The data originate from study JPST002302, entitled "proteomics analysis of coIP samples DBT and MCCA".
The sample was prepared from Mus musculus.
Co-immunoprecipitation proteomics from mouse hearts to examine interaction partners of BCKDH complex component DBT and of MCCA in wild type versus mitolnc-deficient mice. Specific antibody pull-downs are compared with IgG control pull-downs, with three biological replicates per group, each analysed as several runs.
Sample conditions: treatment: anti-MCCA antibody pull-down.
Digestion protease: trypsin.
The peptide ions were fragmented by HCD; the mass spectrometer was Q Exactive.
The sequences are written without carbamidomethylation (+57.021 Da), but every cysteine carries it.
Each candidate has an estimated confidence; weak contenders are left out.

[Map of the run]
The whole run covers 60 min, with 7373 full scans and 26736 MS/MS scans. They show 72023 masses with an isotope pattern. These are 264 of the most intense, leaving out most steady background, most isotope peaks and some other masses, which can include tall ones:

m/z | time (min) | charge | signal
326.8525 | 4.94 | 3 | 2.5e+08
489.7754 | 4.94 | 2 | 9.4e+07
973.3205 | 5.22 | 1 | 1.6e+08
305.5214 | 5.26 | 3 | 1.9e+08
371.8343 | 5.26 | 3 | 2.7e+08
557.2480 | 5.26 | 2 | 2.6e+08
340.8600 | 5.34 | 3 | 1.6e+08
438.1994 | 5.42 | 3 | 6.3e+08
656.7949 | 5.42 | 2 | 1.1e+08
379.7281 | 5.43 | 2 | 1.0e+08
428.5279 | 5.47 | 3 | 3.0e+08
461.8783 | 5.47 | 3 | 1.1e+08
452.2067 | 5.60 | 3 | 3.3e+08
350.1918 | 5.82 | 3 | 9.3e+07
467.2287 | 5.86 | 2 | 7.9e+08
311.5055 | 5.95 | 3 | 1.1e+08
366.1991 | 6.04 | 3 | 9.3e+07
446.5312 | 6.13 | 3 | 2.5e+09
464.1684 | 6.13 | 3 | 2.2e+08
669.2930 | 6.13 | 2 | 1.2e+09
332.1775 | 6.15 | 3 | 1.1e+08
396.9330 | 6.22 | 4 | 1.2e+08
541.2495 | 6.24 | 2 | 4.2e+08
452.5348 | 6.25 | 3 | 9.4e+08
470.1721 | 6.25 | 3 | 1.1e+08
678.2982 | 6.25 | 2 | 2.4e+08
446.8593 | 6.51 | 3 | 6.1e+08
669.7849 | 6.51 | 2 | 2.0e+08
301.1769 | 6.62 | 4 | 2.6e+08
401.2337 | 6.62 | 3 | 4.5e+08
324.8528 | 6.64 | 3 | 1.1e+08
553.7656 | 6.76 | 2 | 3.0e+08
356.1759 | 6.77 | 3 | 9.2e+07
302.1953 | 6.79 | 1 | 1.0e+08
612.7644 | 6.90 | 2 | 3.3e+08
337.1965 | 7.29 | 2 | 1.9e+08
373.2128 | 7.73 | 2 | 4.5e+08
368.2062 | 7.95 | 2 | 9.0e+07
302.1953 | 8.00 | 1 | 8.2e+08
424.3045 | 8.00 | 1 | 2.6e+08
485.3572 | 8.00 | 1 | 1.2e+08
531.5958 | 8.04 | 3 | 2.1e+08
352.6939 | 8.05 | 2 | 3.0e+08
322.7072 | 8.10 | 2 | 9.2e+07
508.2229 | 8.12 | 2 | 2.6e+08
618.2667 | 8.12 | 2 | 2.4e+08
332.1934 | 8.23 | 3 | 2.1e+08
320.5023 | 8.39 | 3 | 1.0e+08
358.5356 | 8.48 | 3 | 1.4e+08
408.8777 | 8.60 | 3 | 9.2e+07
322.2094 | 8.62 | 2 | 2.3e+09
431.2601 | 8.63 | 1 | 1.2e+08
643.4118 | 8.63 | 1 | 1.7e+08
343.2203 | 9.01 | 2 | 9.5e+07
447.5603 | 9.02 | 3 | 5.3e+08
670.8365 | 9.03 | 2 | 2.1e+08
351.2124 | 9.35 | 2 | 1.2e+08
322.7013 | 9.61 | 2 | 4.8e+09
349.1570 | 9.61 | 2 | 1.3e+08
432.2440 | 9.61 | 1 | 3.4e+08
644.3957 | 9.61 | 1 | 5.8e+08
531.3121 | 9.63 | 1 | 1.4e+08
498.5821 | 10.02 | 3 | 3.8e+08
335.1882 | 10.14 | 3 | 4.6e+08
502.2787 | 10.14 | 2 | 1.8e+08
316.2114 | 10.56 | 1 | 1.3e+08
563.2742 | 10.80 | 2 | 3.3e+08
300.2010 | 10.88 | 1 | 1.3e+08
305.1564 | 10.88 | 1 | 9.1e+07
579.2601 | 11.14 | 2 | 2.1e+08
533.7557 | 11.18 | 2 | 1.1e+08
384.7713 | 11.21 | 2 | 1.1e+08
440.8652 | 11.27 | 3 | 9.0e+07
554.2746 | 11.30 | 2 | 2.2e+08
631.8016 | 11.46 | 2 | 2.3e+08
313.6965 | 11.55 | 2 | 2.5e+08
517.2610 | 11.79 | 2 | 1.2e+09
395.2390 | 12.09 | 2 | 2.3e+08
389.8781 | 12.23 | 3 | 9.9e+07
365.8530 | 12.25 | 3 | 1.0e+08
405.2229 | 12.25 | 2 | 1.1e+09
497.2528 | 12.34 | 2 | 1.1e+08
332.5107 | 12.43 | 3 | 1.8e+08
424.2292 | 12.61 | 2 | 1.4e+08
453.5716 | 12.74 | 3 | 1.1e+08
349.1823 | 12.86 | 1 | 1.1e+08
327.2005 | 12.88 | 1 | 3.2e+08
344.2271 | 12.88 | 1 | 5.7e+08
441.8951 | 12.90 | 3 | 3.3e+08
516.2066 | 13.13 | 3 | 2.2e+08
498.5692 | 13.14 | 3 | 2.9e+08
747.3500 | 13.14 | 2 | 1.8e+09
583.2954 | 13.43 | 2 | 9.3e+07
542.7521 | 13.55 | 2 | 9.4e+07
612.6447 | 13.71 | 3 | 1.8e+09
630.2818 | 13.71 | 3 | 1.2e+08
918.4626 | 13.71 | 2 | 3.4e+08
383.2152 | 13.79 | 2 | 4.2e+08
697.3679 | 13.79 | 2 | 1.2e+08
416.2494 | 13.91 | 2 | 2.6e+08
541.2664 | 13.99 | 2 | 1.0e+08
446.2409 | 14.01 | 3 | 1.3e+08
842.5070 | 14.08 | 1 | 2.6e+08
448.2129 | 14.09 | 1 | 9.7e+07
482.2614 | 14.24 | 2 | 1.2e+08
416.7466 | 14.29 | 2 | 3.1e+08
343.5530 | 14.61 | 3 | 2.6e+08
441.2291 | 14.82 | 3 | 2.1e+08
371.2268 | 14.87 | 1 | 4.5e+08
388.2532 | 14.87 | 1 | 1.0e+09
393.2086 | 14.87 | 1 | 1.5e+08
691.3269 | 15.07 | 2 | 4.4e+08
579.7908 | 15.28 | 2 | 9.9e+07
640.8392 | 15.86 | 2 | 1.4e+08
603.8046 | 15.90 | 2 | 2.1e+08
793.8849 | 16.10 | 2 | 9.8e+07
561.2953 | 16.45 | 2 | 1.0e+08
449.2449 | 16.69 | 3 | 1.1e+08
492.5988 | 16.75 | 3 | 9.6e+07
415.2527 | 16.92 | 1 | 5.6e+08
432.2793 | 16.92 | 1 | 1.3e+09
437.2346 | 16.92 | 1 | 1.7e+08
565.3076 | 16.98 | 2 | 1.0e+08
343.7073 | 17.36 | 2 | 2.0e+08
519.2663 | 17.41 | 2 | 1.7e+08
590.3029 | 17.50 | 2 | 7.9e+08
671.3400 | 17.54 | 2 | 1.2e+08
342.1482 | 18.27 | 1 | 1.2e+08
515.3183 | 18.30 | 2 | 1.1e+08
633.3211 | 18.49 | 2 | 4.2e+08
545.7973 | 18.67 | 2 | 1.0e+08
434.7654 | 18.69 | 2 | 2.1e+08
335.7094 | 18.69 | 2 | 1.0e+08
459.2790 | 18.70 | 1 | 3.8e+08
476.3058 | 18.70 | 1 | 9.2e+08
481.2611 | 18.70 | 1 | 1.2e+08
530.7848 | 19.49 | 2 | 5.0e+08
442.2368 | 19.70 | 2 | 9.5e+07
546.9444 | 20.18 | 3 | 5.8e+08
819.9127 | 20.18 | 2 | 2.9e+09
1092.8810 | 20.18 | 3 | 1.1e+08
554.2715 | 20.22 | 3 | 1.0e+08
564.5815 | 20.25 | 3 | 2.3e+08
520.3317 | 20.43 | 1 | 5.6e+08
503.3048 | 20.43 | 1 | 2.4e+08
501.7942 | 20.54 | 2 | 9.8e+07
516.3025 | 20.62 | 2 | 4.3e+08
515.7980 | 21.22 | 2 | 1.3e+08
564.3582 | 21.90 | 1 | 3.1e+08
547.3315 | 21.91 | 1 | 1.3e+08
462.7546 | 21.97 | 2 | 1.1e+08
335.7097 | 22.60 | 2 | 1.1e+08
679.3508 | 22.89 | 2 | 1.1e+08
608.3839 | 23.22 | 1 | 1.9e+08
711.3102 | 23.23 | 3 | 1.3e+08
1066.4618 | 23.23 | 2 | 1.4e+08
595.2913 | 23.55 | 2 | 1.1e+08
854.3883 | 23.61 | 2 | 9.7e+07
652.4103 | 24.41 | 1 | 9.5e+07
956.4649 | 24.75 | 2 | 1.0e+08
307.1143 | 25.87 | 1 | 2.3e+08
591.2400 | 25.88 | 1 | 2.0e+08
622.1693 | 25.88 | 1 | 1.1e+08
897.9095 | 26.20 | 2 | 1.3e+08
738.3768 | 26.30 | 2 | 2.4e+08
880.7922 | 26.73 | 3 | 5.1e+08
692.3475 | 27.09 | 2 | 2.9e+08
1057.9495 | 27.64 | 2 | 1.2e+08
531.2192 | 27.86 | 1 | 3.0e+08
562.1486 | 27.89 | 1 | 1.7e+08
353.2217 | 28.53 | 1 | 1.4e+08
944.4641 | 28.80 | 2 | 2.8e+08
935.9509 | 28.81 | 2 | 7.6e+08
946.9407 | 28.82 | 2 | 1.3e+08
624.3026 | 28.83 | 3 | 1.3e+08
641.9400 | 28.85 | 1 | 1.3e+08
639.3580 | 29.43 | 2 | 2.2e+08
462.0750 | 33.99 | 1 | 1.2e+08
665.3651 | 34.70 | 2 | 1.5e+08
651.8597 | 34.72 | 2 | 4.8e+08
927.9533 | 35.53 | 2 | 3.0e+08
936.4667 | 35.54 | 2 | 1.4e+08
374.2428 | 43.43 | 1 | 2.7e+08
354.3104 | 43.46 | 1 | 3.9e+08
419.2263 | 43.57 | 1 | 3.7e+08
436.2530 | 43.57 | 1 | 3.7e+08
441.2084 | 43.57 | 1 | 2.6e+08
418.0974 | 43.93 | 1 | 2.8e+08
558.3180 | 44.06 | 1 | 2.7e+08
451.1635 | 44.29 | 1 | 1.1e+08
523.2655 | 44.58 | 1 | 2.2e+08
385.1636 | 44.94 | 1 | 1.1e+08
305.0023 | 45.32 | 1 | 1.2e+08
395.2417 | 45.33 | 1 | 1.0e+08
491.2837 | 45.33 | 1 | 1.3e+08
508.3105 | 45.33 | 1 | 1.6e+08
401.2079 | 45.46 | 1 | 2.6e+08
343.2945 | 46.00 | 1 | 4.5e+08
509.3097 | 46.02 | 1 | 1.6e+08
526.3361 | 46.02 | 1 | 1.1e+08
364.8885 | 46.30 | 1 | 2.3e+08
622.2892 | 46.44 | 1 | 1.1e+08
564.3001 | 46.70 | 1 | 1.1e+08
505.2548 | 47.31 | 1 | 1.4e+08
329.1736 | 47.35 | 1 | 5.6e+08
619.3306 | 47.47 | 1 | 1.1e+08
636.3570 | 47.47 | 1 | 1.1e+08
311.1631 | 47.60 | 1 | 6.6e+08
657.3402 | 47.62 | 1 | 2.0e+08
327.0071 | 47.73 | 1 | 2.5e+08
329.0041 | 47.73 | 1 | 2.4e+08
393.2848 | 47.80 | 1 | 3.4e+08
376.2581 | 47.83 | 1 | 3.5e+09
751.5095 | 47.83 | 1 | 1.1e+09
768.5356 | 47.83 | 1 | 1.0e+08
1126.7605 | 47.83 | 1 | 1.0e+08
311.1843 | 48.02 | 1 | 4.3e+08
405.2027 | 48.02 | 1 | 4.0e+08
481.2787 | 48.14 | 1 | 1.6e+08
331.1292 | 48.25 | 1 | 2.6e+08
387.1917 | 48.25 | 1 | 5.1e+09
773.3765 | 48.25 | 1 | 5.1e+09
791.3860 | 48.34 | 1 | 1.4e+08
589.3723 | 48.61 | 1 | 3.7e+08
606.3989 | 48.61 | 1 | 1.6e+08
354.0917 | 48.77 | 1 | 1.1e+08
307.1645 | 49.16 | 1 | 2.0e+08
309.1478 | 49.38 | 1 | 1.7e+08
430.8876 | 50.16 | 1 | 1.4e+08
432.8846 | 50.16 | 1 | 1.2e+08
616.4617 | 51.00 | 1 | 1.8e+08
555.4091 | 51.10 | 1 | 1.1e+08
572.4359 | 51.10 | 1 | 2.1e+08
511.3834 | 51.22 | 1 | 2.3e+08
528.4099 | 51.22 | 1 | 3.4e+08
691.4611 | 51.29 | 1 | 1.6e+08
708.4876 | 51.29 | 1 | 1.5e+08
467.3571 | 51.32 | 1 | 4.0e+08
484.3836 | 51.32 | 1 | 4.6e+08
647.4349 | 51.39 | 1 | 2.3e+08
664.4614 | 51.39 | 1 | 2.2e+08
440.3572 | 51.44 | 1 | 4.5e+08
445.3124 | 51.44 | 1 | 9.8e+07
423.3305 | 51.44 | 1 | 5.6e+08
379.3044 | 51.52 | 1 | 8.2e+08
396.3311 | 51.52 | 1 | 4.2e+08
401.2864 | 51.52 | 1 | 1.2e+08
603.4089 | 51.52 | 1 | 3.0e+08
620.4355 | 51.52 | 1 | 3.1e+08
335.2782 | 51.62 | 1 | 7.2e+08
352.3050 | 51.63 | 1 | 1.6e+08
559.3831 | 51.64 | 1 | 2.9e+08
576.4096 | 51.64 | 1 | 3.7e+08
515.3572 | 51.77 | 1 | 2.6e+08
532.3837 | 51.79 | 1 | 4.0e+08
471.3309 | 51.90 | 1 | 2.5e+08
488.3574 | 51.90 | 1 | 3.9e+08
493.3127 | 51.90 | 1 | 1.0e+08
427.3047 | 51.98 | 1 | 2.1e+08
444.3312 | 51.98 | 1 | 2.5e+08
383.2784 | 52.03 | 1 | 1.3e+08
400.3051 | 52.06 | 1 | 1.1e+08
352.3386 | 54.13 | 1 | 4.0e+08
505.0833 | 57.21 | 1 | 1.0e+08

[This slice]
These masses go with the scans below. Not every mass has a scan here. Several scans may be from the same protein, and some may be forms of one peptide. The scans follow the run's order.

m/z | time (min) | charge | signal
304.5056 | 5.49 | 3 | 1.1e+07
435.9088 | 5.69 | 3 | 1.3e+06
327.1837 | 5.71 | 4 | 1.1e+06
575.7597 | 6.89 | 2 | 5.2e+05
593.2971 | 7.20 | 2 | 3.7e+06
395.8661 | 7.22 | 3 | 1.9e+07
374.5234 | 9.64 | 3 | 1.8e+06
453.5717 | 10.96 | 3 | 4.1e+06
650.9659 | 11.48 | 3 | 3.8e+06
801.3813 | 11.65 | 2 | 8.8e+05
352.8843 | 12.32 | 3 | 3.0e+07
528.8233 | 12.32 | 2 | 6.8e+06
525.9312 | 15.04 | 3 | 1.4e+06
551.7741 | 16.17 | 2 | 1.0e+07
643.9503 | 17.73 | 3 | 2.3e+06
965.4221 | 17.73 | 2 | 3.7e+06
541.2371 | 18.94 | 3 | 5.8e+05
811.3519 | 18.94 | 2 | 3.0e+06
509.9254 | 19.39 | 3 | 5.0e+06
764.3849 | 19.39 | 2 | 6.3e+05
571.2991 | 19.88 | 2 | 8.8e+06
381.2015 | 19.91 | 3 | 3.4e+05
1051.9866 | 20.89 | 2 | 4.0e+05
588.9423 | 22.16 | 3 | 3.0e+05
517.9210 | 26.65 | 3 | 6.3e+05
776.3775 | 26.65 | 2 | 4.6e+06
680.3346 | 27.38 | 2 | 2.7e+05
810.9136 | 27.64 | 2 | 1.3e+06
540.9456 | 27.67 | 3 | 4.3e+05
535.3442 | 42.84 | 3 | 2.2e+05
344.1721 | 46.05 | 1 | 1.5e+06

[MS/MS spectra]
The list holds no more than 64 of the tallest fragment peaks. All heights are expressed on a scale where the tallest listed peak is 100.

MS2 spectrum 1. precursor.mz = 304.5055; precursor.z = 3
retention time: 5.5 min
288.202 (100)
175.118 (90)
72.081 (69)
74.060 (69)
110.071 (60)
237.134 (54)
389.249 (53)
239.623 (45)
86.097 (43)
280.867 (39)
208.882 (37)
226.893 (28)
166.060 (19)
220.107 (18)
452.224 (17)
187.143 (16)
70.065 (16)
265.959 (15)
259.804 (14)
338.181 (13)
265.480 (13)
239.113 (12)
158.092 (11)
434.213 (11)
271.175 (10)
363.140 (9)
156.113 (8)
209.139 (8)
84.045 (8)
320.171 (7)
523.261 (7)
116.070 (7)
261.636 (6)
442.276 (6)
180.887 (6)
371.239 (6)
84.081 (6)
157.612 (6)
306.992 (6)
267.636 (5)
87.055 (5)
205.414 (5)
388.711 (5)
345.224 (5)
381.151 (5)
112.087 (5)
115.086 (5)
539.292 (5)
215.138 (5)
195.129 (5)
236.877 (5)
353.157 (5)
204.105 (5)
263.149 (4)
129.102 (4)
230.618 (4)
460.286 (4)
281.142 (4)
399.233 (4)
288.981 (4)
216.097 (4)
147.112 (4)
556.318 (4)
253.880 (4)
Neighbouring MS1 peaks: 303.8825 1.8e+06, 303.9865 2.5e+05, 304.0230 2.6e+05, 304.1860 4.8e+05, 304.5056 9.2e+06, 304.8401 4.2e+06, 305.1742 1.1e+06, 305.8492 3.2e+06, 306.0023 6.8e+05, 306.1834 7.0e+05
Best match: VHTNATIR
Reliability: 99%
Source protein: Titin (Ttn, A2ASS6)
Ion assignments:
- 72.081: imm(V)
- 74.060: imm(T)
- 86.097: imm(L/I)
- 87.055: imm(N)
- 110.071: imm(H)
- 112.087: imm(R-NH3)
- 158.092: y1-NH3
- 175.118: y1
- 187.143: TI-CO internal
- 195.129: y3++
- 209.139: a2
- 215.138: TI internal
- 216.097: TN internal
- 237.134: b2
- 239.113: HT internal
- 271.175: y2-NH3
- 288.202: y2
- 320.171: b3-H2O
- 338.181: b3
- 353.157: HTN internal
- 371.239: y3-H2O
- 389.249: y3
- 434.213: b4-H2O
- 442.276: y4-H2O
- 452.224: b4
- 460.286: y4
- 523.261: b5
- 556.318: y5-H2O

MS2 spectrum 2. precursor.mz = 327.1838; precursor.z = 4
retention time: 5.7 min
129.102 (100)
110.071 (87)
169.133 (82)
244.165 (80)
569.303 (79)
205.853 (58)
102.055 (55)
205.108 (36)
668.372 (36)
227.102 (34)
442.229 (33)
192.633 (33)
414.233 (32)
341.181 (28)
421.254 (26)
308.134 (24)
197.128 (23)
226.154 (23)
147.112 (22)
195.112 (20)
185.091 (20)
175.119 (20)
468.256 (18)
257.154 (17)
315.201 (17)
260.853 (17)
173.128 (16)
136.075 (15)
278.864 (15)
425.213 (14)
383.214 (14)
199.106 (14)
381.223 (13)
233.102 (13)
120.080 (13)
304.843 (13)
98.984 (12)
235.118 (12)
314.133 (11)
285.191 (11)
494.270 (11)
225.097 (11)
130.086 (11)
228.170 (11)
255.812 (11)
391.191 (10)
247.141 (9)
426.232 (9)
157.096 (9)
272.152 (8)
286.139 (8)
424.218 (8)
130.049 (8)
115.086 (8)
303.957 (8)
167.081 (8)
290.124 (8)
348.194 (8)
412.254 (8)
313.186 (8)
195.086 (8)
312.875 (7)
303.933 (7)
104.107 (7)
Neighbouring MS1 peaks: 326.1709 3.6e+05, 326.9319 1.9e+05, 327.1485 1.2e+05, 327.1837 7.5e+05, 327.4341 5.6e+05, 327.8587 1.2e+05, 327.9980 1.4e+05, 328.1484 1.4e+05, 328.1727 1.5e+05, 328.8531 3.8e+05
Best match: VKSPEPVTSHPK
Reliability: 99%
Source protein: Titin (Ttn, A2ASS6)
Ion assignments:
- 102.055: imm(E)
- 110.071: imm(H)
- 129.102: y1-H2O
- 130.086: y1-NH3
- 147.112: y1
- 226.154: y2-H2O
- 228.170: b2
- 244.165: y2
- 255.812: y7+++
- 313.186: KSP internal
- 314.133: SPE internal
- 315.201: b3
- 381.223: y3
- 383.214: y7++
- 412.254: b4
- 425.213: VTSH internal
- 442.229: KSPE internal
- 468.256: y4
- 569.303: y5
- 668.372: y6

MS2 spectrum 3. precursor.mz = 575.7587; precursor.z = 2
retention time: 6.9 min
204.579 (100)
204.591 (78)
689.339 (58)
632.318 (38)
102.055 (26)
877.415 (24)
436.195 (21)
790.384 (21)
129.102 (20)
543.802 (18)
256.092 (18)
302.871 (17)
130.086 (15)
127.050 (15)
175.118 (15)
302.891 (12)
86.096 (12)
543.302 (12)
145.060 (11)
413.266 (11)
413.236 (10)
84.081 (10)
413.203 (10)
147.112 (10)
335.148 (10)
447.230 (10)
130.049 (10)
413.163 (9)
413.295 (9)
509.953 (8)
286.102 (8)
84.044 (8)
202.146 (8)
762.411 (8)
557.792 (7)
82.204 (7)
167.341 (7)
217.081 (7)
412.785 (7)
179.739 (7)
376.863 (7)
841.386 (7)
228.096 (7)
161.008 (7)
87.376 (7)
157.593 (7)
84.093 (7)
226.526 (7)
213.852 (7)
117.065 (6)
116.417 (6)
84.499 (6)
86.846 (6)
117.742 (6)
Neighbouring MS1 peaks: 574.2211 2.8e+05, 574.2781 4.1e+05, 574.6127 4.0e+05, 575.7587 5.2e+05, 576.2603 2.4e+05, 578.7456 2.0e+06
Best match: GSESTGPVTCR
Reliability: 99%
Source protein: Titin (Ttn, A2ASS6)
Ion assignments:
- 84.044: imm(E-H2O)
- 102.055: imm(E)
- 117.065: a2
- 127.050: b2-H2O
- 145.060: b2
- 175.118: y1
- 256.092: b3-H2O
- 335.148: y2
- 436.195: y3
- 632.318: y5
- 689.339: y6
- 790.384: y7
- 877.415: y8

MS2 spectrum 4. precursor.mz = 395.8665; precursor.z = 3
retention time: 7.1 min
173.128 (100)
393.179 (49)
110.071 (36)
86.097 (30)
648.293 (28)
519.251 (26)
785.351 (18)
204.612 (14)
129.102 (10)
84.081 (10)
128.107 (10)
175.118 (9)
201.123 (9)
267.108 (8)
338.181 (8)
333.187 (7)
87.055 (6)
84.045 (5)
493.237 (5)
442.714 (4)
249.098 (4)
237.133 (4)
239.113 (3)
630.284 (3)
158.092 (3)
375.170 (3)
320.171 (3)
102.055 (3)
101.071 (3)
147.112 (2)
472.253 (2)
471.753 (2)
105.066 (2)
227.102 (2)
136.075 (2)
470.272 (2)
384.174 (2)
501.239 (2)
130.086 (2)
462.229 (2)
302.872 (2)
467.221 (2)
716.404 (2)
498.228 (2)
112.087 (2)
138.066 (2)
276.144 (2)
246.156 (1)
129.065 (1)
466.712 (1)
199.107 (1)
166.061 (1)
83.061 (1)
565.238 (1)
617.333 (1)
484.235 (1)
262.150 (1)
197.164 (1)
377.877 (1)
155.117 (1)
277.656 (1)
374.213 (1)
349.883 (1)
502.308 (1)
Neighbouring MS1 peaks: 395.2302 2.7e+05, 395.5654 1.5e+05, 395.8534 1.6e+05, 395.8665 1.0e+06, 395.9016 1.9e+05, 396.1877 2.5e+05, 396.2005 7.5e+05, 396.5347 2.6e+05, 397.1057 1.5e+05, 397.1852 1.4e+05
Best match: SITVHEGESAR
Reliability: 99%
Source protein: Titin (Ttn, A2ASS6)
Ion assignments:
- 84.045: imm(E-H2O)
- 86.097: imm(L/I)
- 102.055: imm(E)
- 110.071: imm(H)
- 112.087: imm(R-NH3)
- 158.092: y1-NH3
- 173.128: a2
- 175.118: y1
- 201.123: b2
- 237.133: VH internal
- 239.113: HE-CO internal
- 246.156: y2
- 249.098: HE-H2O internal
- 267.108: HE internal
- 320.171: TVH-H2O internal
- 333.187: y3
- 338.181: TVH internal
- 384.174: y7-H2O++
- 393.179: y7++
- 442.714: y8++
- 462.229: y4
- 467.221: TVHE internal
- 484.235: y9-H2O++
- 493.237: y9++
- 501.239: y5-H2O
- 519.251: y5
- 630.284: y6-H2O
- 648.293: y6
- 785.351: y7

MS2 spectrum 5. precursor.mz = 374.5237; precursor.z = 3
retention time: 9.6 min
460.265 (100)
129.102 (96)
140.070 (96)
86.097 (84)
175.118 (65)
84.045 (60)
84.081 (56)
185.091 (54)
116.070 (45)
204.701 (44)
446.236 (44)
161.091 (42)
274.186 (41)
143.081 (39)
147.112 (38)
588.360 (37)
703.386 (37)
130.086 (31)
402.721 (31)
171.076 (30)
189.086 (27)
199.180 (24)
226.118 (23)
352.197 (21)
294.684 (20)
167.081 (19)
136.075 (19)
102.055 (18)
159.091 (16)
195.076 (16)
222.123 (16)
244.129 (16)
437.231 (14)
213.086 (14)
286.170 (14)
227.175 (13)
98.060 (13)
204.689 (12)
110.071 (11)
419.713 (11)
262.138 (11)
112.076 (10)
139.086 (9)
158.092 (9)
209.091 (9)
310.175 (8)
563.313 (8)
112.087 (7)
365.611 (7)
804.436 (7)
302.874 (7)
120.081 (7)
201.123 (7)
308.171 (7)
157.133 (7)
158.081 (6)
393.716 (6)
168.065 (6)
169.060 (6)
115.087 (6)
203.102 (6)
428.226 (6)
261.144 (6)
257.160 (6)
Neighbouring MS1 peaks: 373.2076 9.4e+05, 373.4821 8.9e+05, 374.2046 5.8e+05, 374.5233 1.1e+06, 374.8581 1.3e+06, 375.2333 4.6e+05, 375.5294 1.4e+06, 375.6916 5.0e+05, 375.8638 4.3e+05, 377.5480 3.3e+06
Best match: ETSTDKWVR
Reliability: 99%
Source protein: Titin (Ttn, A2ASS6)
Ion assignments:
- 84.045: imm(E-H2O)
- 84.081: imm(K-NH3)
- 102.055: a1
- 112.087: imm(R-NH3)
- 158.092: y1-NH3
- 159.091: imm(W)
- 175.118: y1
- 203.102: a2
- 213.086: b2-H2O
- 222.123: y3-NH3++
- 257.160: y2-NH3
- 274.186: y2
- 286.170: y4-NH3++
- 294.684: y4++
- 352.197: y5++
- 393.716: y6-H2O++
- 402.721: y6++
- 437.231: y7-H2O++
- 446.236: y7++
- 460.265: y3
- 588.360: y4
- 703.386: y5
- 804.436: y6

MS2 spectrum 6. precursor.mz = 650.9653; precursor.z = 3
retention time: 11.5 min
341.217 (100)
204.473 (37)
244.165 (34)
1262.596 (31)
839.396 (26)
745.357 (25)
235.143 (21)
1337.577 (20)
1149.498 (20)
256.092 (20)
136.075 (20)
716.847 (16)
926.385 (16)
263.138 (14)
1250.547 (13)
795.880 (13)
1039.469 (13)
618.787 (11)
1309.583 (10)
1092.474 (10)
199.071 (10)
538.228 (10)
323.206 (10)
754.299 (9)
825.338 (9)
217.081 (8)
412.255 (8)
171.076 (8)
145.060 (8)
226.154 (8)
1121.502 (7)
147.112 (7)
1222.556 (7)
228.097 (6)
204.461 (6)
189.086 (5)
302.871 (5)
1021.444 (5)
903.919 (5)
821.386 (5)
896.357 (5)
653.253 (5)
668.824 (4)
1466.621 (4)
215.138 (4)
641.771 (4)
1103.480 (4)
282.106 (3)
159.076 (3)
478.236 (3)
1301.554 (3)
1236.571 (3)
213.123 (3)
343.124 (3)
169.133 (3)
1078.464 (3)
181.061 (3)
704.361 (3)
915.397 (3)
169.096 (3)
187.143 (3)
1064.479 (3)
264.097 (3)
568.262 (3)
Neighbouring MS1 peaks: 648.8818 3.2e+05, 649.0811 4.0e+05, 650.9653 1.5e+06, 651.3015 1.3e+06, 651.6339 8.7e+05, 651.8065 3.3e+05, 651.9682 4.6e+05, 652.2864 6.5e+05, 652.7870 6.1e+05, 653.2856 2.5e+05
Best match: GSESTGPVTCRDEYAPPK
Reliability: 99%
Source protein: Titin (Ttn, A2ASS6)
Ion assignments:
- 136.075: imm(Y)
- 145.060: b2
- 147.112: y1
- 159.076: TG internal
- 169.096: AP internal
- 171.076: ST-H2O internal
- 189.086: ST internal
- 199.071: SE-H2O internal
- 217.081: SE internal
- 226.154: y2-H2O
- 244.165: y2
- 256.092: b3-H2O
- 323.206: y3-H2O
- 341.217: y3
- 343.124: b4-H2O
- 412.255: y4
- 568.262: y9++
- 618.787: y10++
- 704.361: y6
- 716.847: y12++
- 745.357: y13++
- 795.880: y14++
- 839.396: y15++
- 903.919: y16++
- 1236.571: y10

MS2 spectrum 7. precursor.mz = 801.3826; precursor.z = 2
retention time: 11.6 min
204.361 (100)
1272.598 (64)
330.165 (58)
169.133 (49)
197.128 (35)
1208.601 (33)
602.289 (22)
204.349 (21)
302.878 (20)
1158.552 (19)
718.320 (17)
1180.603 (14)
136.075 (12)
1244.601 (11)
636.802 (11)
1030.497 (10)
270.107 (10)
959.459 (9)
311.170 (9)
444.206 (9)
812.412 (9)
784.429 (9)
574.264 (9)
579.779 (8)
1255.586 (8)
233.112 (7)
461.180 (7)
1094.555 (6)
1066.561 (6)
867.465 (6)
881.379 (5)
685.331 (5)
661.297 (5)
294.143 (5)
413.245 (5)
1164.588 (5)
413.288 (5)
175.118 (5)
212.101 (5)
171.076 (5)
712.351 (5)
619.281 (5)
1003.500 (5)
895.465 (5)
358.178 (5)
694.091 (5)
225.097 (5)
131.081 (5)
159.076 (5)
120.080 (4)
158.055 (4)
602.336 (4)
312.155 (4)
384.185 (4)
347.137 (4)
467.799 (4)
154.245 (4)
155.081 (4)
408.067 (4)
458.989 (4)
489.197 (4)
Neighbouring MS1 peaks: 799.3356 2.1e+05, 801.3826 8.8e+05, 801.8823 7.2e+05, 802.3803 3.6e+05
Best match: ASEASRPIM[Oxidation]AQNPVD
Reliability: 98%
Source protein: Titin (Ttn, A2ASS6)
Ion assignments:
- 131.081: a2
- 159.076: b2
- 233.112: y2
- 270.107: b3-H2O
- 311.170: NPV internal
- 312.155: y3-H2O
- 330.165: y3
- 347.137: M[Oxidation]AQ internal
- 358.178: PIM[Oxidation] internal
- 444.206: y4
- 461.180: M[Oxidation]AQN internal
- 579.779: b11++
- 602.289: b6
- 636.802: b12++
- 685.331: b13++
- 895.465: b9-CH4SO
- 959.459: b9
- 1030.497: b10
- 1094.555: b11-CH4SO
- 1158.552: b11
- 1208.601: b12-CH4SO
- 1244.601: a12
- 1272.598: b12

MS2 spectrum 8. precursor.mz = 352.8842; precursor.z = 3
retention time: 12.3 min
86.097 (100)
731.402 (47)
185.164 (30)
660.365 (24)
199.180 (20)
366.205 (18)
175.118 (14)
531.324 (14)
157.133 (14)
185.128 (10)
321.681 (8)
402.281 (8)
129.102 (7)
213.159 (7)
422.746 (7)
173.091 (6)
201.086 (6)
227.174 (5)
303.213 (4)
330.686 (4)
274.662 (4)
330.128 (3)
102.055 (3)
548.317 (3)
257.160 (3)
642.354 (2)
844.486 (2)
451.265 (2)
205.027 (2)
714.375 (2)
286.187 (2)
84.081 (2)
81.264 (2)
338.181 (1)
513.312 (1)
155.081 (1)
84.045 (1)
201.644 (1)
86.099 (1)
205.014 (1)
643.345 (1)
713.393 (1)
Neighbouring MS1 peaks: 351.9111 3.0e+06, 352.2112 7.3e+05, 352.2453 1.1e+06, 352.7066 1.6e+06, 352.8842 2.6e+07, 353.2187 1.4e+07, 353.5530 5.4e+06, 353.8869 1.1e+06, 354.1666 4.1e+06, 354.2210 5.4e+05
Best match: VLIAEEVKR
Reliability: 99%
Source protein: Titin (Ttn, A2ASS6)
Ion assignments:
- 84.045: imm(E-H2O)
- 84.081: imm(K-NH3)
- 86.097: imm(L/I)
- 102.055: imm(E)
- 157.133: IA-CO internal
- 173.091: AE-CO internal
- 175.118: y1
- 185.128: IA internal
- 185.164: a2
- 199.180: LI-CO internal
- 201.086: AE internal
- 201.644: y3++
- 213.159: b2
- 227.174: LI internal
- 257.160: y4-H2O++
- 286.187: y2-NH3
- 303.213: y2
- 321.681: y5-H2O++
- 330.128: AEE internal
- 330.686: y5++
- 366.205: y6++
- 402.281: y3
- 422.746: y7++
- 513.312: y4-H2O
- 531.324: y4
- 642.354: y5-H2O
- 643.345: y5-NH3
- 660.365: y5
- 713.393: y6-H2O
- 714.375: y6-NH3
- 731.402: y6
- 844.486: y7

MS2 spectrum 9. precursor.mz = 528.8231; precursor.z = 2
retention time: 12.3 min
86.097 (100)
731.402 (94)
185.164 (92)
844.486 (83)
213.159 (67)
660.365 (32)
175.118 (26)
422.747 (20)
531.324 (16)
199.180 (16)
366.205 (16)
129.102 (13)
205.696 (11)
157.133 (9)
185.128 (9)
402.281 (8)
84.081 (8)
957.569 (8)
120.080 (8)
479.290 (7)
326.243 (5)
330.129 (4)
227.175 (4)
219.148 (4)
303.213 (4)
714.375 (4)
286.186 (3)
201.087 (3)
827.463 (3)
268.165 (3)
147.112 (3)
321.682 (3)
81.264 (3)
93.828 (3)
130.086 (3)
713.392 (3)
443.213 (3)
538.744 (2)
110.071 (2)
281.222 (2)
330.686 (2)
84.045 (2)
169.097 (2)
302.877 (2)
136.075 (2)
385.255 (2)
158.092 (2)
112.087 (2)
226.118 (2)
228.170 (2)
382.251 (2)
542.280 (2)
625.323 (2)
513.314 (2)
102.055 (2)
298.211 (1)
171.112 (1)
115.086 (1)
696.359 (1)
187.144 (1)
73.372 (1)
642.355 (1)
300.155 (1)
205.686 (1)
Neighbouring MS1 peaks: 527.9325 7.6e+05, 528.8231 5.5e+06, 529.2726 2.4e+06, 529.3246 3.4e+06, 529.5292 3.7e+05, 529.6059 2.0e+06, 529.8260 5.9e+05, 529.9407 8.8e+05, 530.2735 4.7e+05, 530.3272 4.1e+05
Same neutral mass as scan 8, in a different charge state and at about the same time. Recurring here: that scan's y3, y4, y5, y5++, y6, y6++, y7 and y7++.
Best match: VLIAEEVKR
Reliability: 99%
Source protein: Titin (Ttn, A2ASS6)
Ion assignments:
- 84.045: imm(E-H2O)
- 84.081: imm(K-NH3)
- 86.097: imm(L/I)
- 102.055: imm(E)
- 112.087: imm(R-NH3)
- 157.133: IA-CO internal
- 158.092: y1-NH3
- 175.118: y1
- 185.128: IA internal
- 185.164: a2
- 199.180: LI-CO internal
- 201.087: AE internal
- 213.159: b2
- 227.175: LI internal
- 228.170: VK internal
- 286.186: y2-NH3
- 298.211: LIA internal
- 303.213: y2
- 321.682: y5-H2O++
- 326.243: b3
- 330.129: AEE internal
- 330.686: y5++
- 366.205: y6++
- 385.255: y3-NH3
- 402.281: y3
- 422.747: y7++
- 443.213: IAEE internal
- 479.290: y8++
- 513.314: y4-H2O
- 531.324: y4
- 642.355: y5-H2O
- 660.365: y5
- 713.392: y6-H2O
- 714.375: y6-NH3
- 731.402: y6
- 827.463: y7-NH3
- 844.486: y7
- 957.569: y8

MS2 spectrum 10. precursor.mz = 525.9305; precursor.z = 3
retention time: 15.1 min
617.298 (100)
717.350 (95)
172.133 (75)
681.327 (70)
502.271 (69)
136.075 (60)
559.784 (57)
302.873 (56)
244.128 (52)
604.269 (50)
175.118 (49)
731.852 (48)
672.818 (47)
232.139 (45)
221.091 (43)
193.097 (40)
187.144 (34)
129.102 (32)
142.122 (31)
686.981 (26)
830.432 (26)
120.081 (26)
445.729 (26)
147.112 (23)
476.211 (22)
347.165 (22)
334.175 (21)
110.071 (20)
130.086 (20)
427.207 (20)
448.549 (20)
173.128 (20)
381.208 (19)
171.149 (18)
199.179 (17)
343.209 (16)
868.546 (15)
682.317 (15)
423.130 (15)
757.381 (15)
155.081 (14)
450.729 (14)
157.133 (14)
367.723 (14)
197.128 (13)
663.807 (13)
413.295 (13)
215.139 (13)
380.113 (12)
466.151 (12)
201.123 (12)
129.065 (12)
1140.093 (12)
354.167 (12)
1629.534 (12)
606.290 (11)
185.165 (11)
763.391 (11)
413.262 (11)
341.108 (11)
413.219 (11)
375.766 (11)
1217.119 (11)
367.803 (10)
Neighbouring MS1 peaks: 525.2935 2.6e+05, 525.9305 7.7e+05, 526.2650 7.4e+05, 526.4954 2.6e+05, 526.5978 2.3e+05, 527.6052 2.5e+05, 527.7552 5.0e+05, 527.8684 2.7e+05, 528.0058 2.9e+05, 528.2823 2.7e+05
Best match: LTQDDLEM[Dioxidation]VRPAR
Reliability: 85%
Source protein: Titin (Ttn, A2ASS6)
Ion assignments:
- 175.118: y1
- 187.144: a2
- 197.128: b2-H2O
- 215.139: b2
- 343.209: y3
- 381.208: y6++
- 445.729: y7++
- 502.271: y8++
- 559.784: y9++
- 617.298: b10++
- 672.818: y11-NH3++
- 681.327: y11++
- 731.852: y12++

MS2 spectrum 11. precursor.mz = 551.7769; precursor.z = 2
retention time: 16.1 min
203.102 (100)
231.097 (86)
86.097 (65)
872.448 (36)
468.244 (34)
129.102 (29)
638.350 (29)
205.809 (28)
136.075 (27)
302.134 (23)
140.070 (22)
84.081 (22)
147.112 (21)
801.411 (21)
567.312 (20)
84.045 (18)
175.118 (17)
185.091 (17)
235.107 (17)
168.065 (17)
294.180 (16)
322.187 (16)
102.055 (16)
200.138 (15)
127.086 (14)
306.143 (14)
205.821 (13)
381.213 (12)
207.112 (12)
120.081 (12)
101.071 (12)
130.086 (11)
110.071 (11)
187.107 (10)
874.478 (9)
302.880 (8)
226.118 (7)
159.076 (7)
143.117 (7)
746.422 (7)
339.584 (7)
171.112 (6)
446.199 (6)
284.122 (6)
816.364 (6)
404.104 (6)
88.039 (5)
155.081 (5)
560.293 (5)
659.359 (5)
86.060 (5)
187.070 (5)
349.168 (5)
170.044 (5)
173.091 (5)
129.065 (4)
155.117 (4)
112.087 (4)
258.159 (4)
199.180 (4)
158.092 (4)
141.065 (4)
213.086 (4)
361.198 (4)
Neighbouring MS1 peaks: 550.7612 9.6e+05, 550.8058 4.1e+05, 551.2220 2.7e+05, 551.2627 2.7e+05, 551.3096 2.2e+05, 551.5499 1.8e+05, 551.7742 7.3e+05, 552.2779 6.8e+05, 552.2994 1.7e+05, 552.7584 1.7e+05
Best match: TEAYAVSSFK
Reliability: 90%
Source protein: Titin (Ttn, A2ASS6)
Ion assignments:
- 84.045: imm(E-H2O)
- 84.081: imm(K-NH3)
- 102.055: imm(E)
- 120.081: imm(F)
- 129.102: y1-H2O
- 130.086: y1-NH3
- 136.075: imm(Y)
- 143.117: AV-CO internal
- 147.112: y1
- 171.112: AV internal
- 187.107: VS internal
- 203.102: a2
- 207.112: AY-CO internal
- 213.086: b2-H2O
- 231.097: b2
- 235.107: AY internal
- 284.122: b3-H2O
- 294.180: y2
- 302.134: b3
- 306.143: AYA internal
- 381.213: y3
- 468.244: y4
- 567.312: y5
- 638.350: y6
- 801.411: y7
- 872.448: y8

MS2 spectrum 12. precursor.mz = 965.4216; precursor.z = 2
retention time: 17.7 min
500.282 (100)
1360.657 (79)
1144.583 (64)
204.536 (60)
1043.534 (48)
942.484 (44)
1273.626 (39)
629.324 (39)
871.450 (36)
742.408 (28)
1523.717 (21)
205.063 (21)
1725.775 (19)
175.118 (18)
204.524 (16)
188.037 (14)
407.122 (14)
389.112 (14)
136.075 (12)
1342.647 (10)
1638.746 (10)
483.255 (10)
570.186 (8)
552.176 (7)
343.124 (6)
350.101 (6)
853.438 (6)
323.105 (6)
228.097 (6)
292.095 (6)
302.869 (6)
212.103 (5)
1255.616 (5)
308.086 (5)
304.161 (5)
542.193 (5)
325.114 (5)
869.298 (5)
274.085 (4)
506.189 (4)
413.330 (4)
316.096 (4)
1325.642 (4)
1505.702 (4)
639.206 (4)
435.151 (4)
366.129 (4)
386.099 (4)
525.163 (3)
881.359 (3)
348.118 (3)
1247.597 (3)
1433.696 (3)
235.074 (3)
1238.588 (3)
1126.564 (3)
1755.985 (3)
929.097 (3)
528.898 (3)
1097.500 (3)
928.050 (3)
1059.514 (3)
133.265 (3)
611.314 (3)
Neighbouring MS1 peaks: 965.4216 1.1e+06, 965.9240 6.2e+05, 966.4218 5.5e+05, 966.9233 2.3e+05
Best match: GM[Oxidation]SDYSETTAEIEPVER
Reliability: 99%
Source protein: Titin (Ttn, A2ASS6)
Ion assignments:
- 136.075: imm(Y)
- 175.118: y1
- 205.063: b2
- 228.097: b3-CH4SO
- 235.074: M[Oxidation]S internal
- 274.085: b3-H2O
- 292.095: b3
- 304.161: y2
- 343.124: b4-CH4SO
- 348.118: SDY-H2O internal
- 350.101: M[Oxidation]SD internal
- 366.129: SDY internal
- 389.112: b4-H2O
- 407.122: b4
- 483.255: y4-NH3
- 500.282: y4
- 506.189: b5-CH4SO
- 542.193: a5
- 552.176: b5-H2O
- 570.186: b5
- 611.314: y5-H2O
- 629.324: y5
- 639.206: b6-H2O
- 742.408: y6
- 853.438: y7-H2O
- 869.298: b8-H2O
- 871.450: y7
- 942.484: y8
- 1043.534: y9
- 1126.564: y10-H2O
- 1144.583: y10
- 1255.616: y11-H2O
- 1273.626: y11
- 1342.647: y12-H2O
- 1360.657: y12
- 1505.702: y13-H2O
- 1523.717: y13
- 1638.746: y14
- 1725.775: y15

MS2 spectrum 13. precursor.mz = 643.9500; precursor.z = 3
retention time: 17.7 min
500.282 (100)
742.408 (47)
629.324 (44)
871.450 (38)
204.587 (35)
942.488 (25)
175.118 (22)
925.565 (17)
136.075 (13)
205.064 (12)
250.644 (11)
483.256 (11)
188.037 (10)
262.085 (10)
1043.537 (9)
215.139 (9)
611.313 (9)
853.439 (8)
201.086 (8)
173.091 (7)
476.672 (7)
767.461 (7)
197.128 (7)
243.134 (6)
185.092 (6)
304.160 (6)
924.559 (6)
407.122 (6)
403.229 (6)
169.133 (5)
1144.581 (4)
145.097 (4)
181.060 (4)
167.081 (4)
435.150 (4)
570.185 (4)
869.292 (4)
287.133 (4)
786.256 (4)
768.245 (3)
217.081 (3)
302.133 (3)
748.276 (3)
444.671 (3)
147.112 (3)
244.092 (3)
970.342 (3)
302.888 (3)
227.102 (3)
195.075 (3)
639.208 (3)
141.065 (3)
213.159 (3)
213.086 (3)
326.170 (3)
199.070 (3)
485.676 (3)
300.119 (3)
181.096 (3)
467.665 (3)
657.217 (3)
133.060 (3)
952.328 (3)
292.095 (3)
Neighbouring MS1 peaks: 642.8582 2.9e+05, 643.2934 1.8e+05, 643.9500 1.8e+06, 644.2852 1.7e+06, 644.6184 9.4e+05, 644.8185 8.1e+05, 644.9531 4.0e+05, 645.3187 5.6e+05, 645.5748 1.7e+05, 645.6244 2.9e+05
The same neutral mass as scan 12, at another charge and at about the same time. Shared peaks include that scan's y2, y4, y5, y6, y7, y8, y9 and y10.
Best match: GM[Oxidation]SDYSETTAEIEPVER
Reliability: 99%
Source protein: Titin (Ttn, A2ASS6)
Ion assignments:
- 136.075: imm(Y)
- 141.065: b2-CH4SO
- 145.097: TA-CO internal
- 169.133: PV-CO internal
- 173.091: TA internal
- 175.118: y1
- 197.128: PV internal
- 199.070: SE-H2O internal
- 201.086: AE internal
- 205.064: b2
- 215.139: EI-CO internal
- 217.081: SE internal
- 227.102: EP internal
- 243.134: EI internal
- 250.644: y4++
- 287.133: y2-NH3
- 292.095: b3
- 302.133: TAE internal
- 304.160: y2
- 326.170: EPV internal
- 403.229: y3
- 407.122: b4
- 483.256: y4-NH3
- 500.282: y4
- 570.185: b5
- 611.313: y5-H2O
- 629.324: y5
- 639.208: b6-H2O
- 657.217: b6
- 742.408: y6
- 768.245: b7-H2O
- 786.256: b7
- 853.439: y7-H2O
- 869.292: b8-H2O
- 871.450: y7
- 942.488: y8
- 970.342: b9-H2O
- 1043.537: y9
- 1144.581: y10

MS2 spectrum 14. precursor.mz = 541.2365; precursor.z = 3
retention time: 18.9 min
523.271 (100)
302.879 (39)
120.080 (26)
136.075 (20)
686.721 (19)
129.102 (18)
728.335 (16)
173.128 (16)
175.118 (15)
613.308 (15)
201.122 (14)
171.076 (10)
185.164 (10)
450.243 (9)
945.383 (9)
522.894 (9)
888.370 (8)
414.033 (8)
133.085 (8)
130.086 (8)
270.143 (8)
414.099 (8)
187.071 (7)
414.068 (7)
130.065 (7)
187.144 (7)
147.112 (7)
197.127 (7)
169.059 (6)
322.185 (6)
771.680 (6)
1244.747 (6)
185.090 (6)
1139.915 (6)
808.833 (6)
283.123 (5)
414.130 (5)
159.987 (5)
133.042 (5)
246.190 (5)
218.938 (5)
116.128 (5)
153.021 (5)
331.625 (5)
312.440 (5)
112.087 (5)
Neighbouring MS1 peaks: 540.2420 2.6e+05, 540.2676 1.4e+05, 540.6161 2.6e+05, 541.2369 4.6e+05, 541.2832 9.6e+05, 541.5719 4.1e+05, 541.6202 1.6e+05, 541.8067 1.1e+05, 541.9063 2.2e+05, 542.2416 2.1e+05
Best match: VTSLM[Oxidation]EGCDYQFR
Reliability: 99%
Source protein: Titin (Ttn, A2ASS6)
Ion assignments:
- 112.087: imm(R-NH3)
- 120.080: imm(F)
- 133.042: imm(C(cam))
- 136.075: imm(Y)
- 173.128: a2
- 175.118: y1
- 201.122: b2
- 270.143: b3-H2O
- 322.185: y2
- 450.243: y3
- 613.308: y4
- 728.335: y5
- 888.370: y6
- 945.383: y7

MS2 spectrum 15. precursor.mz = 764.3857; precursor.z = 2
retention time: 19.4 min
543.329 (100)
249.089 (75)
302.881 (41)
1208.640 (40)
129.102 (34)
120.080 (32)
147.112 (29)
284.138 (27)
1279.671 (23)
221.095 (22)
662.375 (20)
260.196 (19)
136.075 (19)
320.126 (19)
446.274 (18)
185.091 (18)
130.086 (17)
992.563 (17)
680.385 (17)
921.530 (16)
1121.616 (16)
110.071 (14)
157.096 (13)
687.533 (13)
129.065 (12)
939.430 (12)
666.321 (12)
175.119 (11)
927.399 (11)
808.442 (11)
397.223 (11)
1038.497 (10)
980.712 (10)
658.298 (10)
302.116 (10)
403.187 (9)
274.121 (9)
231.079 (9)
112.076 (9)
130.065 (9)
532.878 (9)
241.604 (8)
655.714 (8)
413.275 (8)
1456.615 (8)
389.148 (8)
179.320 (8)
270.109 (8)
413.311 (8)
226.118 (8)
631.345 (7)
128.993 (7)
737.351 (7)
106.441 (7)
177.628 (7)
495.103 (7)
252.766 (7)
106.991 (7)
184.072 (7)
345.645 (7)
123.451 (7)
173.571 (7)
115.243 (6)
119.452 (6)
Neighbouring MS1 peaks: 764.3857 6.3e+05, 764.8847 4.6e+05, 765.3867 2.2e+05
Best match: M[Oxidation]TASEALQHPWLK
Reliability: 99%
Source protein: Titin (Ttn, A2ASS6)
Ion assignments:
- 110.071: imm(H)
- 129.102: y1-H2O
- 130.086: y1-NH3
- 147.112: y1
- 185.091: b2-CH4SO
- 221.095: a2
- 231.079: b2-H2O
- 249.089: b2
- 260.196: y2
- 284.138: PW internal
- 302.116: b3-H2O
- 320.126: b3
- 389.148: b4-H2O
- 397.223: PWL internal
- 446.274: y3
- 543.329: y4
- 680.385: y5
- 808.442: y6
- 921.530: y7
- 992.563: y8
- 1121.616: y9
- 1208.640: y10
- 1279.671: y11

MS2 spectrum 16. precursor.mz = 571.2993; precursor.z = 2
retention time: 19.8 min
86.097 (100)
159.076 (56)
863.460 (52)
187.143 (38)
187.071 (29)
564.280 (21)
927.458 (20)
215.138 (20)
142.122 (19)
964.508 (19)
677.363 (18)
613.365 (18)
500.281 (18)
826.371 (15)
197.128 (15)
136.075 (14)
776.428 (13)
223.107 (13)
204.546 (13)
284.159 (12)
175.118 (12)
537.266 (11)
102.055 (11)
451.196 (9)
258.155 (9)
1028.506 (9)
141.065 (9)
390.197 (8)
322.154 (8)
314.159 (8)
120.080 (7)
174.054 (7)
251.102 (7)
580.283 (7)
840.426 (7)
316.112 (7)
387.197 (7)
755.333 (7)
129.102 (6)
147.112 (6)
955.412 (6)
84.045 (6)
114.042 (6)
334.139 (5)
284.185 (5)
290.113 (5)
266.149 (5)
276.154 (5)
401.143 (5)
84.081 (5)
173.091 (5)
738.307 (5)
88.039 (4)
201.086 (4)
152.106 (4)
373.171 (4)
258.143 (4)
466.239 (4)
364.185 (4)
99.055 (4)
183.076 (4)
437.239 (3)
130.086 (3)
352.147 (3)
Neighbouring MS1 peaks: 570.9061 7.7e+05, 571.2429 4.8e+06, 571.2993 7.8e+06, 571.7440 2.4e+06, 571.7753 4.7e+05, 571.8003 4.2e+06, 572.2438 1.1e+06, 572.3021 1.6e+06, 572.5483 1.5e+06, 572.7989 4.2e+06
Best match: ITSYLLEM[Oxidation]R
Reliability: 99%
Source protein: Titin (Ttn, A2ASS6)
Ion assignments:
- 84.045: imm(E-H2O)
- 86.097: imm(L/I)
- 102.055: imm(E)
- 136.075: imm(Y)
- 175.118: y1
- 187.143: a2
- 197.128: b2-H2O
- 215.138: b2
- 258.155: y2-CH4SO
- 284.159: b3-H2O
- 322.154: y2
- 334.139: TSY-H2O internal
- 352.147: TSY internal
- 364.185: SYL internal
- 387.197: y3-CH4SO
- 451.196: y3
- 500.281: y4-CH4SO
- 564.280: y4
- 613.365: y5-CH4SO
- 677.363: y5
- 776.428: y6-CH4SO
- 840.426: y6
- 863.460: y7-CH4SO
- 927.458: y7
- 964.508: y8-CH4SO
- 1028.506: y8

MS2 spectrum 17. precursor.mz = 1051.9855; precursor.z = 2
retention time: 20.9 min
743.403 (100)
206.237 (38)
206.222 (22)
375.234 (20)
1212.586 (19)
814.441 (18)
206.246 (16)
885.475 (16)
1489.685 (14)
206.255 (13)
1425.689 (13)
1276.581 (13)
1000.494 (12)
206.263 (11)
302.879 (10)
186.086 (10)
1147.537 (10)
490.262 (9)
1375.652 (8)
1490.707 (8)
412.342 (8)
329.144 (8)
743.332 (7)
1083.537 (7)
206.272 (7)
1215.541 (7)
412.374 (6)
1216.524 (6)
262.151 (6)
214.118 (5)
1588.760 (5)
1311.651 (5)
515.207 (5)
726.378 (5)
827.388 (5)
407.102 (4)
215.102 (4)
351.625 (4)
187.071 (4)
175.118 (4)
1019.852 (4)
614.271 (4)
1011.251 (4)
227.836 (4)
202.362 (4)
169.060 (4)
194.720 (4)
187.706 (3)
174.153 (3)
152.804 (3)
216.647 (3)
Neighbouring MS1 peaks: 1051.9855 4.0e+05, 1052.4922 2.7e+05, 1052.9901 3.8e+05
Best match: GQ[Deamidated]VGGDVNVEM[Oxidation]DAAPGVDLSR
Reliability: 85%
Source protein: Keratin, type I cytoskeletal 14 (KRT14, P02533, Homo sapiens) (or a close relative), a common contaminant
Ion assignments:
- 169.060: b2-H2O
- 175.118: y1
- 187.071: b2
- 214.118: VN internal
- 215.102: DV internal
- 262.151: y2
- 329.144: DVN internal
- 375.234: y3
- 490.262: y4
- 515.207: b6
- 614.271: b7
- 726.378: y7-NH3
- 743.403: y7
- 814.441: y8
- 827.388: b9
- 885.475: y9
- 1000.494: y10
- 1083.537: y11-CH4SO
- 1147.537: y11
- 1212.586: y12-CH4SO
- 1276.581: y12
- 1311.651: y13-CH4SO
- 1375.652: y13
- 1425.689: y14-CH4SO
- 1489.685: y14
- 1588.760: y15

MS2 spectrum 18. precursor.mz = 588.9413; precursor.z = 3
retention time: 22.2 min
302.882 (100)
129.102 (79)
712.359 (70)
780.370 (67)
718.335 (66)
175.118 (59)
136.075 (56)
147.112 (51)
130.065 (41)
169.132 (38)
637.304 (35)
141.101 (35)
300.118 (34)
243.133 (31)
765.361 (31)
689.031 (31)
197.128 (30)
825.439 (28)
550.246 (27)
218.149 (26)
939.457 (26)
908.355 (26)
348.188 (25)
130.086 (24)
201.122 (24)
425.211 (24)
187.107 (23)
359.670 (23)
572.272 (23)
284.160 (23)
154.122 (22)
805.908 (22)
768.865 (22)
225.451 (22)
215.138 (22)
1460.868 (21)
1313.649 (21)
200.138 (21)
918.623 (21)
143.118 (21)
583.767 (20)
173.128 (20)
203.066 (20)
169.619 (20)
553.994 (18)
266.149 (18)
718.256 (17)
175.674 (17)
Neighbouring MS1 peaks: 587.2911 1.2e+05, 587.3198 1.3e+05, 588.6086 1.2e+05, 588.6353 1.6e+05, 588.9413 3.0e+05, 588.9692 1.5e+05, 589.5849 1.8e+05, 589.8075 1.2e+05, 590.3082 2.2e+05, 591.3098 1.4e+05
Best match: DSVNLTWTEPASDGGSK with an M+1 precursor
Reliability: 90%
Source protein: Titin (Ttn, A2ASS6)
Ion assignments:
- 129.102: y1-H2O
- 130.086: y1-NH3
- 147.112: y1
- 203.066: b2
- 348.188: y4
- 359.670: y8++
- 550.246: y6
- 718.335: y8

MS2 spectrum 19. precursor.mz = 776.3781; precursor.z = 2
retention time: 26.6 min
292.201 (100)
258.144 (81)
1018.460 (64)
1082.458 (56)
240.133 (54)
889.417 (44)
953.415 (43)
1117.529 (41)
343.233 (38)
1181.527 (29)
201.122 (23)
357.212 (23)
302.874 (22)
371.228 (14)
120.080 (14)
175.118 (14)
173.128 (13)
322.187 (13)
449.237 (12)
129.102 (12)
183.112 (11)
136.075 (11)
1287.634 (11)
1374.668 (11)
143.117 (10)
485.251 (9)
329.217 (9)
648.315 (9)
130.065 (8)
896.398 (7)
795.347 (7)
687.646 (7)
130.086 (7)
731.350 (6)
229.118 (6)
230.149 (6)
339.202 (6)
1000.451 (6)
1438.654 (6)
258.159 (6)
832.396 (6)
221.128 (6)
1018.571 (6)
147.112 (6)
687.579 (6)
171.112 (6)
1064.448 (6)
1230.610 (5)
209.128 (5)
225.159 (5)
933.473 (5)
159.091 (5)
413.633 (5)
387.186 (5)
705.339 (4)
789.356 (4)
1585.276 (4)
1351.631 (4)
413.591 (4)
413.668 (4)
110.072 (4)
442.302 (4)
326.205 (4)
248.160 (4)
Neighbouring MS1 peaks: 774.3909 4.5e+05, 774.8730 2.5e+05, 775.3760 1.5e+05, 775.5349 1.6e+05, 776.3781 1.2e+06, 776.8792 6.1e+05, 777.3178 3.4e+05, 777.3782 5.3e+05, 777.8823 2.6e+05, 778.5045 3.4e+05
Best match: ISGLVEGTM[Oxidation]YYFR
Reliability: 99%
Source protein: Titin (Ttn, A2ASS6)
Ion assignments:
- 120.080: imm(F)
- 136.075: imm(Y)
- 143.117: GL-CO internal
- 171.112: GL internal
- 173.128: a2
- 175.118: y1
- 183.112: b2-H2O
- 201.122: b2
- 229.118: VE internal
- 230.149: a3
- 240.133: b3-H2O
- 258.144: b3
- 322.187: y2
- 343.233: a4
- 357.212: SGLV internal
- 371.228: b4
- 387.186: VEGT internal
- 485.251: y3
- 648.315: y4
- 731.350: y5-CH4SO
- 795.347: y5
- 832.396: y6-CH4SO
- 889.417: y7-CH4SO
- 896.398: y6
- 953.415: y7
- 1018.460: y8-CH4SO
- 1064.448: y8-H2O
- 1082.458: y8
- 1117.529: y9-CH4SO
- 1181.527: y9
- 1230.610: y10-CH4SO
- 1287.634: y11-CH4SO
- 1351.631: y11
- 1374.668: y12-CH4SO
- 1438.654: y12

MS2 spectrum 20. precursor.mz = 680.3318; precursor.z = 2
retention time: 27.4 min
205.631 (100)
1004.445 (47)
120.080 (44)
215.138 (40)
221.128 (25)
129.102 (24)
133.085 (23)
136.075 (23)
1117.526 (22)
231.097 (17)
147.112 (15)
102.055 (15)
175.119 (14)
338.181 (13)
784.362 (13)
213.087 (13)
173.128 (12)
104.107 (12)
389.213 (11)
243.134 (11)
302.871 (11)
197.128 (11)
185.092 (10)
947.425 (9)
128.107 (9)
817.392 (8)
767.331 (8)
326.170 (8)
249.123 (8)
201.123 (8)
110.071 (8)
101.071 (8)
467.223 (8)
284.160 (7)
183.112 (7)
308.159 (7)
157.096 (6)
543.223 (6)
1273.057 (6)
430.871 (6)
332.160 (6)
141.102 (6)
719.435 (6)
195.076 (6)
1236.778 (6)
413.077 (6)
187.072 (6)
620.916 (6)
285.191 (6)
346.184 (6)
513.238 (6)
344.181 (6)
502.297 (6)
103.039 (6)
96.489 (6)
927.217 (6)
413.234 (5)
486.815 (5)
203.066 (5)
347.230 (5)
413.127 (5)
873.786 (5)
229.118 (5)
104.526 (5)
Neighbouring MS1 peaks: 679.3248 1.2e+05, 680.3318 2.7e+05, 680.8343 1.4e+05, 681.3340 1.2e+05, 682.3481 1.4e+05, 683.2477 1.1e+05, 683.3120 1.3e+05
Best match: EILGYW[Dioxidation]VEYR
Reliability: 90%
Source protein: Titin (Ttn, A2ASS6)
Ion assignments:
- 102.055: a1
- 136.075: imm(Y)
- 175.119: y1
- 215.138: a2
- 243.134: b2
- 338.181: y2
- 413.234: b4
- 467.223: y3
- 767.331: y5-NH3
- 784.362: y5
- 947.425: y6
- 1004.445: y7
- 1117.526: y8

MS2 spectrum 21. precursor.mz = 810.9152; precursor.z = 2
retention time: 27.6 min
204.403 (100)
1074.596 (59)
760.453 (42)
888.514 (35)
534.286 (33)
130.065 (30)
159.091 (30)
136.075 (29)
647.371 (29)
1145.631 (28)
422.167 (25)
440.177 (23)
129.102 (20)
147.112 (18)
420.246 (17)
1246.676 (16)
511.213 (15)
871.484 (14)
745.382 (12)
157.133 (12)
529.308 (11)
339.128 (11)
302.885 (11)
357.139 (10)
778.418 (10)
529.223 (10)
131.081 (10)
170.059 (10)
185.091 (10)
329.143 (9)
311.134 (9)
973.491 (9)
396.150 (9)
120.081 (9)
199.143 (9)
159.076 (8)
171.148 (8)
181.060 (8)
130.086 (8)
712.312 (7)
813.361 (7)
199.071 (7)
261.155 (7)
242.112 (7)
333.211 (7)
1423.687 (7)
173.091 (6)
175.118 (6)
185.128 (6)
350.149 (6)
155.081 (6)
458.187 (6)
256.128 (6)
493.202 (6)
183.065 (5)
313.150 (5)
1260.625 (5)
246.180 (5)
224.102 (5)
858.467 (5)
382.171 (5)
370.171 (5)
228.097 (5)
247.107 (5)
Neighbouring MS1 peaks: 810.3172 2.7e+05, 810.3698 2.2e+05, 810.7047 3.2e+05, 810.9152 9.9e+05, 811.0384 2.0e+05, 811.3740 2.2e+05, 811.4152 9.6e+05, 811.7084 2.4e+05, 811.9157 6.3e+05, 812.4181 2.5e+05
Best match: ESGTTAWQLINSSVK
Reliability: 99%
Source protein: Titin (Ttn, A2ASS6)
Ion assignments:
- 129.102: y1-H2O
- 130.086: y1-NH3
- 131.081: GT-CO internal
- 147.112: y1
- 155.081: TA-H2O internal
- 159.076: GT internal
- 159.091: imm(W)
- 173.091: TA internal
- 199.071: b2-H2O
- 246.180: y2
- 333.211: y3
- 357.139: b4-H2O
- 420.246: y4
- 458.187: b5-H2O
- 529.223: b6-H2O
- 534.286: y5
- 647.371: y6
- 760.453: y7
- 871.484: y8-NH3
- 888.514: y8
- 1074.596: y9
- 1145.631: y10
- 1246.676: y11
Likely interfering peptide: VVYWTDISEPSIGR/2 at m/z 811.41, with y1 175.118, b2 199.143, y5 529.308, y7 745.382, y8 858.467, y9 973.491, y11 1260.625, y12 1423.687

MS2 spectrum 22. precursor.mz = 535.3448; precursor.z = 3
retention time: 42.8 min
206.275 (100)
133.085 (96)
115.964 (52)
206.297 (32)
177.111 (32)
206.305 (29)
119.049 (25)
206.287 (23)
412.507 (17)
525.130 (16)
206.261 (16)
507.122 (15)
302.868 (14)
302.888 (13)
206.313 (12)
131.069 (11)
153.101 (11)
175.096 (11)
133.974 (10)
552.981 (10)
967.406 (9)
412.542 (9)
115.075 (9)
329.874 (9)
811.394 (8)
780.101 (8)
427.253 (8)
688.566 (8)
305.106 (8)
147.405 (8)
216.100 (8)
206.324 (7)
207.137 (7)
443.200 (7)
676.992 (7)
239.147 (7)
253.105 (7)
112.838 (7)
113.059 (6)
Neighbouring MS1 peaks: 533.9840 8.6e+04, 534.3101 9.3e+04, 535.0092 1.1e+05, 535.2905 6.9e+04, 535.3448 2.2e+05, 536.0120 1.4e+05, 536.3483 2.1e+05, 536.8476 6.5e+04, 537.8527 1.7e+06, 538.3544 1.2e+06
Best match: no peptide assigned

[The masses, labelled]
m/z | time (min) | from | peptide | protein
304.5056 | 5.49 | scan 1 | VHTNATIR | Ttn
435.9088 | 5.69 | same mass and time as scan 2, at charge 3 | VKSPEPVTSHPK | Ttn
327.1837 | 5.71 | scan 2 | VKSPEPVTSHPK | Ttn
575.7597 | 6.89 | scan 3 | GSESTGPVTCR | Ttn
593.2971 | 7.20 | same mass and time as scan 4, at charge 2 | SITVHEGESAR | Ttn
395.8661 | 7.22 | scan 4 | SITVHEGESAR | Ttn
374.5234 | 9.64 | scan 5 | ETSTDKWVR | Ttn
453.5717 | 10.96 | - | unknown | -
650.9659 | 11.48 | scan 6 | GSESTGPVTCRDEYAPPK | Ttn
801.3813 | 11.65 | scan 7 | ASEASRPIM[Oxidation]AQNPVD | Ttn
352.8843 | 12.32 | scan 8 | VLIAEEVKR | Ttn
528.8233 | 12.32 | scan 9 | VLIAEEVKR | Ttn
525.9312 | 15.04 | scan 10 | LTQDDLEM[Dioxidation]VRPAR | Ttn
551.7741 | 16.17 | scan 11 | TEAYAVSSFK | Ttn
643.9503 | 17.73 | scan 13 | GM[Oxidation]SDYSETTAEIEPVER | Ttn
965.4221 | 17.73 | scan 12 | GM[Oxidation]SDYSETTAEIEPVER | Ttn
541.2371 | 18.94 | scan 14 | VTSLM[Oxidation]EGCDYQFR | Ttn
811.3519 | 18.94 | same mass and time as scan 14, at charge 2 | VTSLM[Oxidation]EGCDYQFR | Ttn
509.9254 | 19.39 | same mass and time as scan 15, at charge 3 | M[Oxidation]TASEALQHPWLK | Ttn
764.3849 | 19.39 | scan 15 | M[Oxidation]TASEALQHPWLK | Ttn
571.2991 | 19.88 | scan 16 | ITSYLLEM[Oxidation]R | Ttn
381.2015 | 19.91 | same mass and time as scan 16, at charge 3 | ITSYLLEM[Oxidation]R | Ttn
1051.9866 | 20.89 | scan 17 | GQ[Deamidated]VGGDVNVEM[Oxidation]DAAPGVDLSR | KRT14 of Homo sapiens (or a close relative), a contaminant
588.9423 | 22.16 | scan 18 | DSVNLTWTEPASDGGSK with an M+1 precursor | Ttn
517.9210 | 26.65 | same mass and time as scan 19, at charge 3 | ISGLVEGTM[Oxidation]YYFR | Ttn
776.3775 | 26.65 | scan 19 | ISGLVEGTM[Oxidation]YYFR | Ttn
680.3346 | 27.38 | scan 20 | EILGYW[Dioxidation]VEYR | Ttn
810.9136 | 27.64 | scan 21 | ESGTTAWQLINSSVK | Ttn
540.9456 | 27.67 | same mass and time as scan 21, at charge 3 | ESGTTAWQLINSSVK | Ttn
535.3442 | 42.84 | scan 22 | unknown | -
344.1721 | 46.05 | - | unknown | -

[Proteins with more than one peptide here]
- Scans 1, 2, 3, 4, 5, 6, 7, 8, 9, 10, 11, 12, 13, 14, 15, 16, 18, 19, 20 and 21: 18 peptides of Titin (Ttn, A2ASS6). These scans cover residues 30366-30374, 30571-30585, 30715-30729, 30817-30834, 31091-31103, 31180-31187, 31213-31229, 31387-31399, 32159-32167, 32250-32259, 32925-32941, 33283-33295, 33844-33856, 34280-34289, 34358-34368, 34474-34485 and 34791-34799 of its 35213 residues.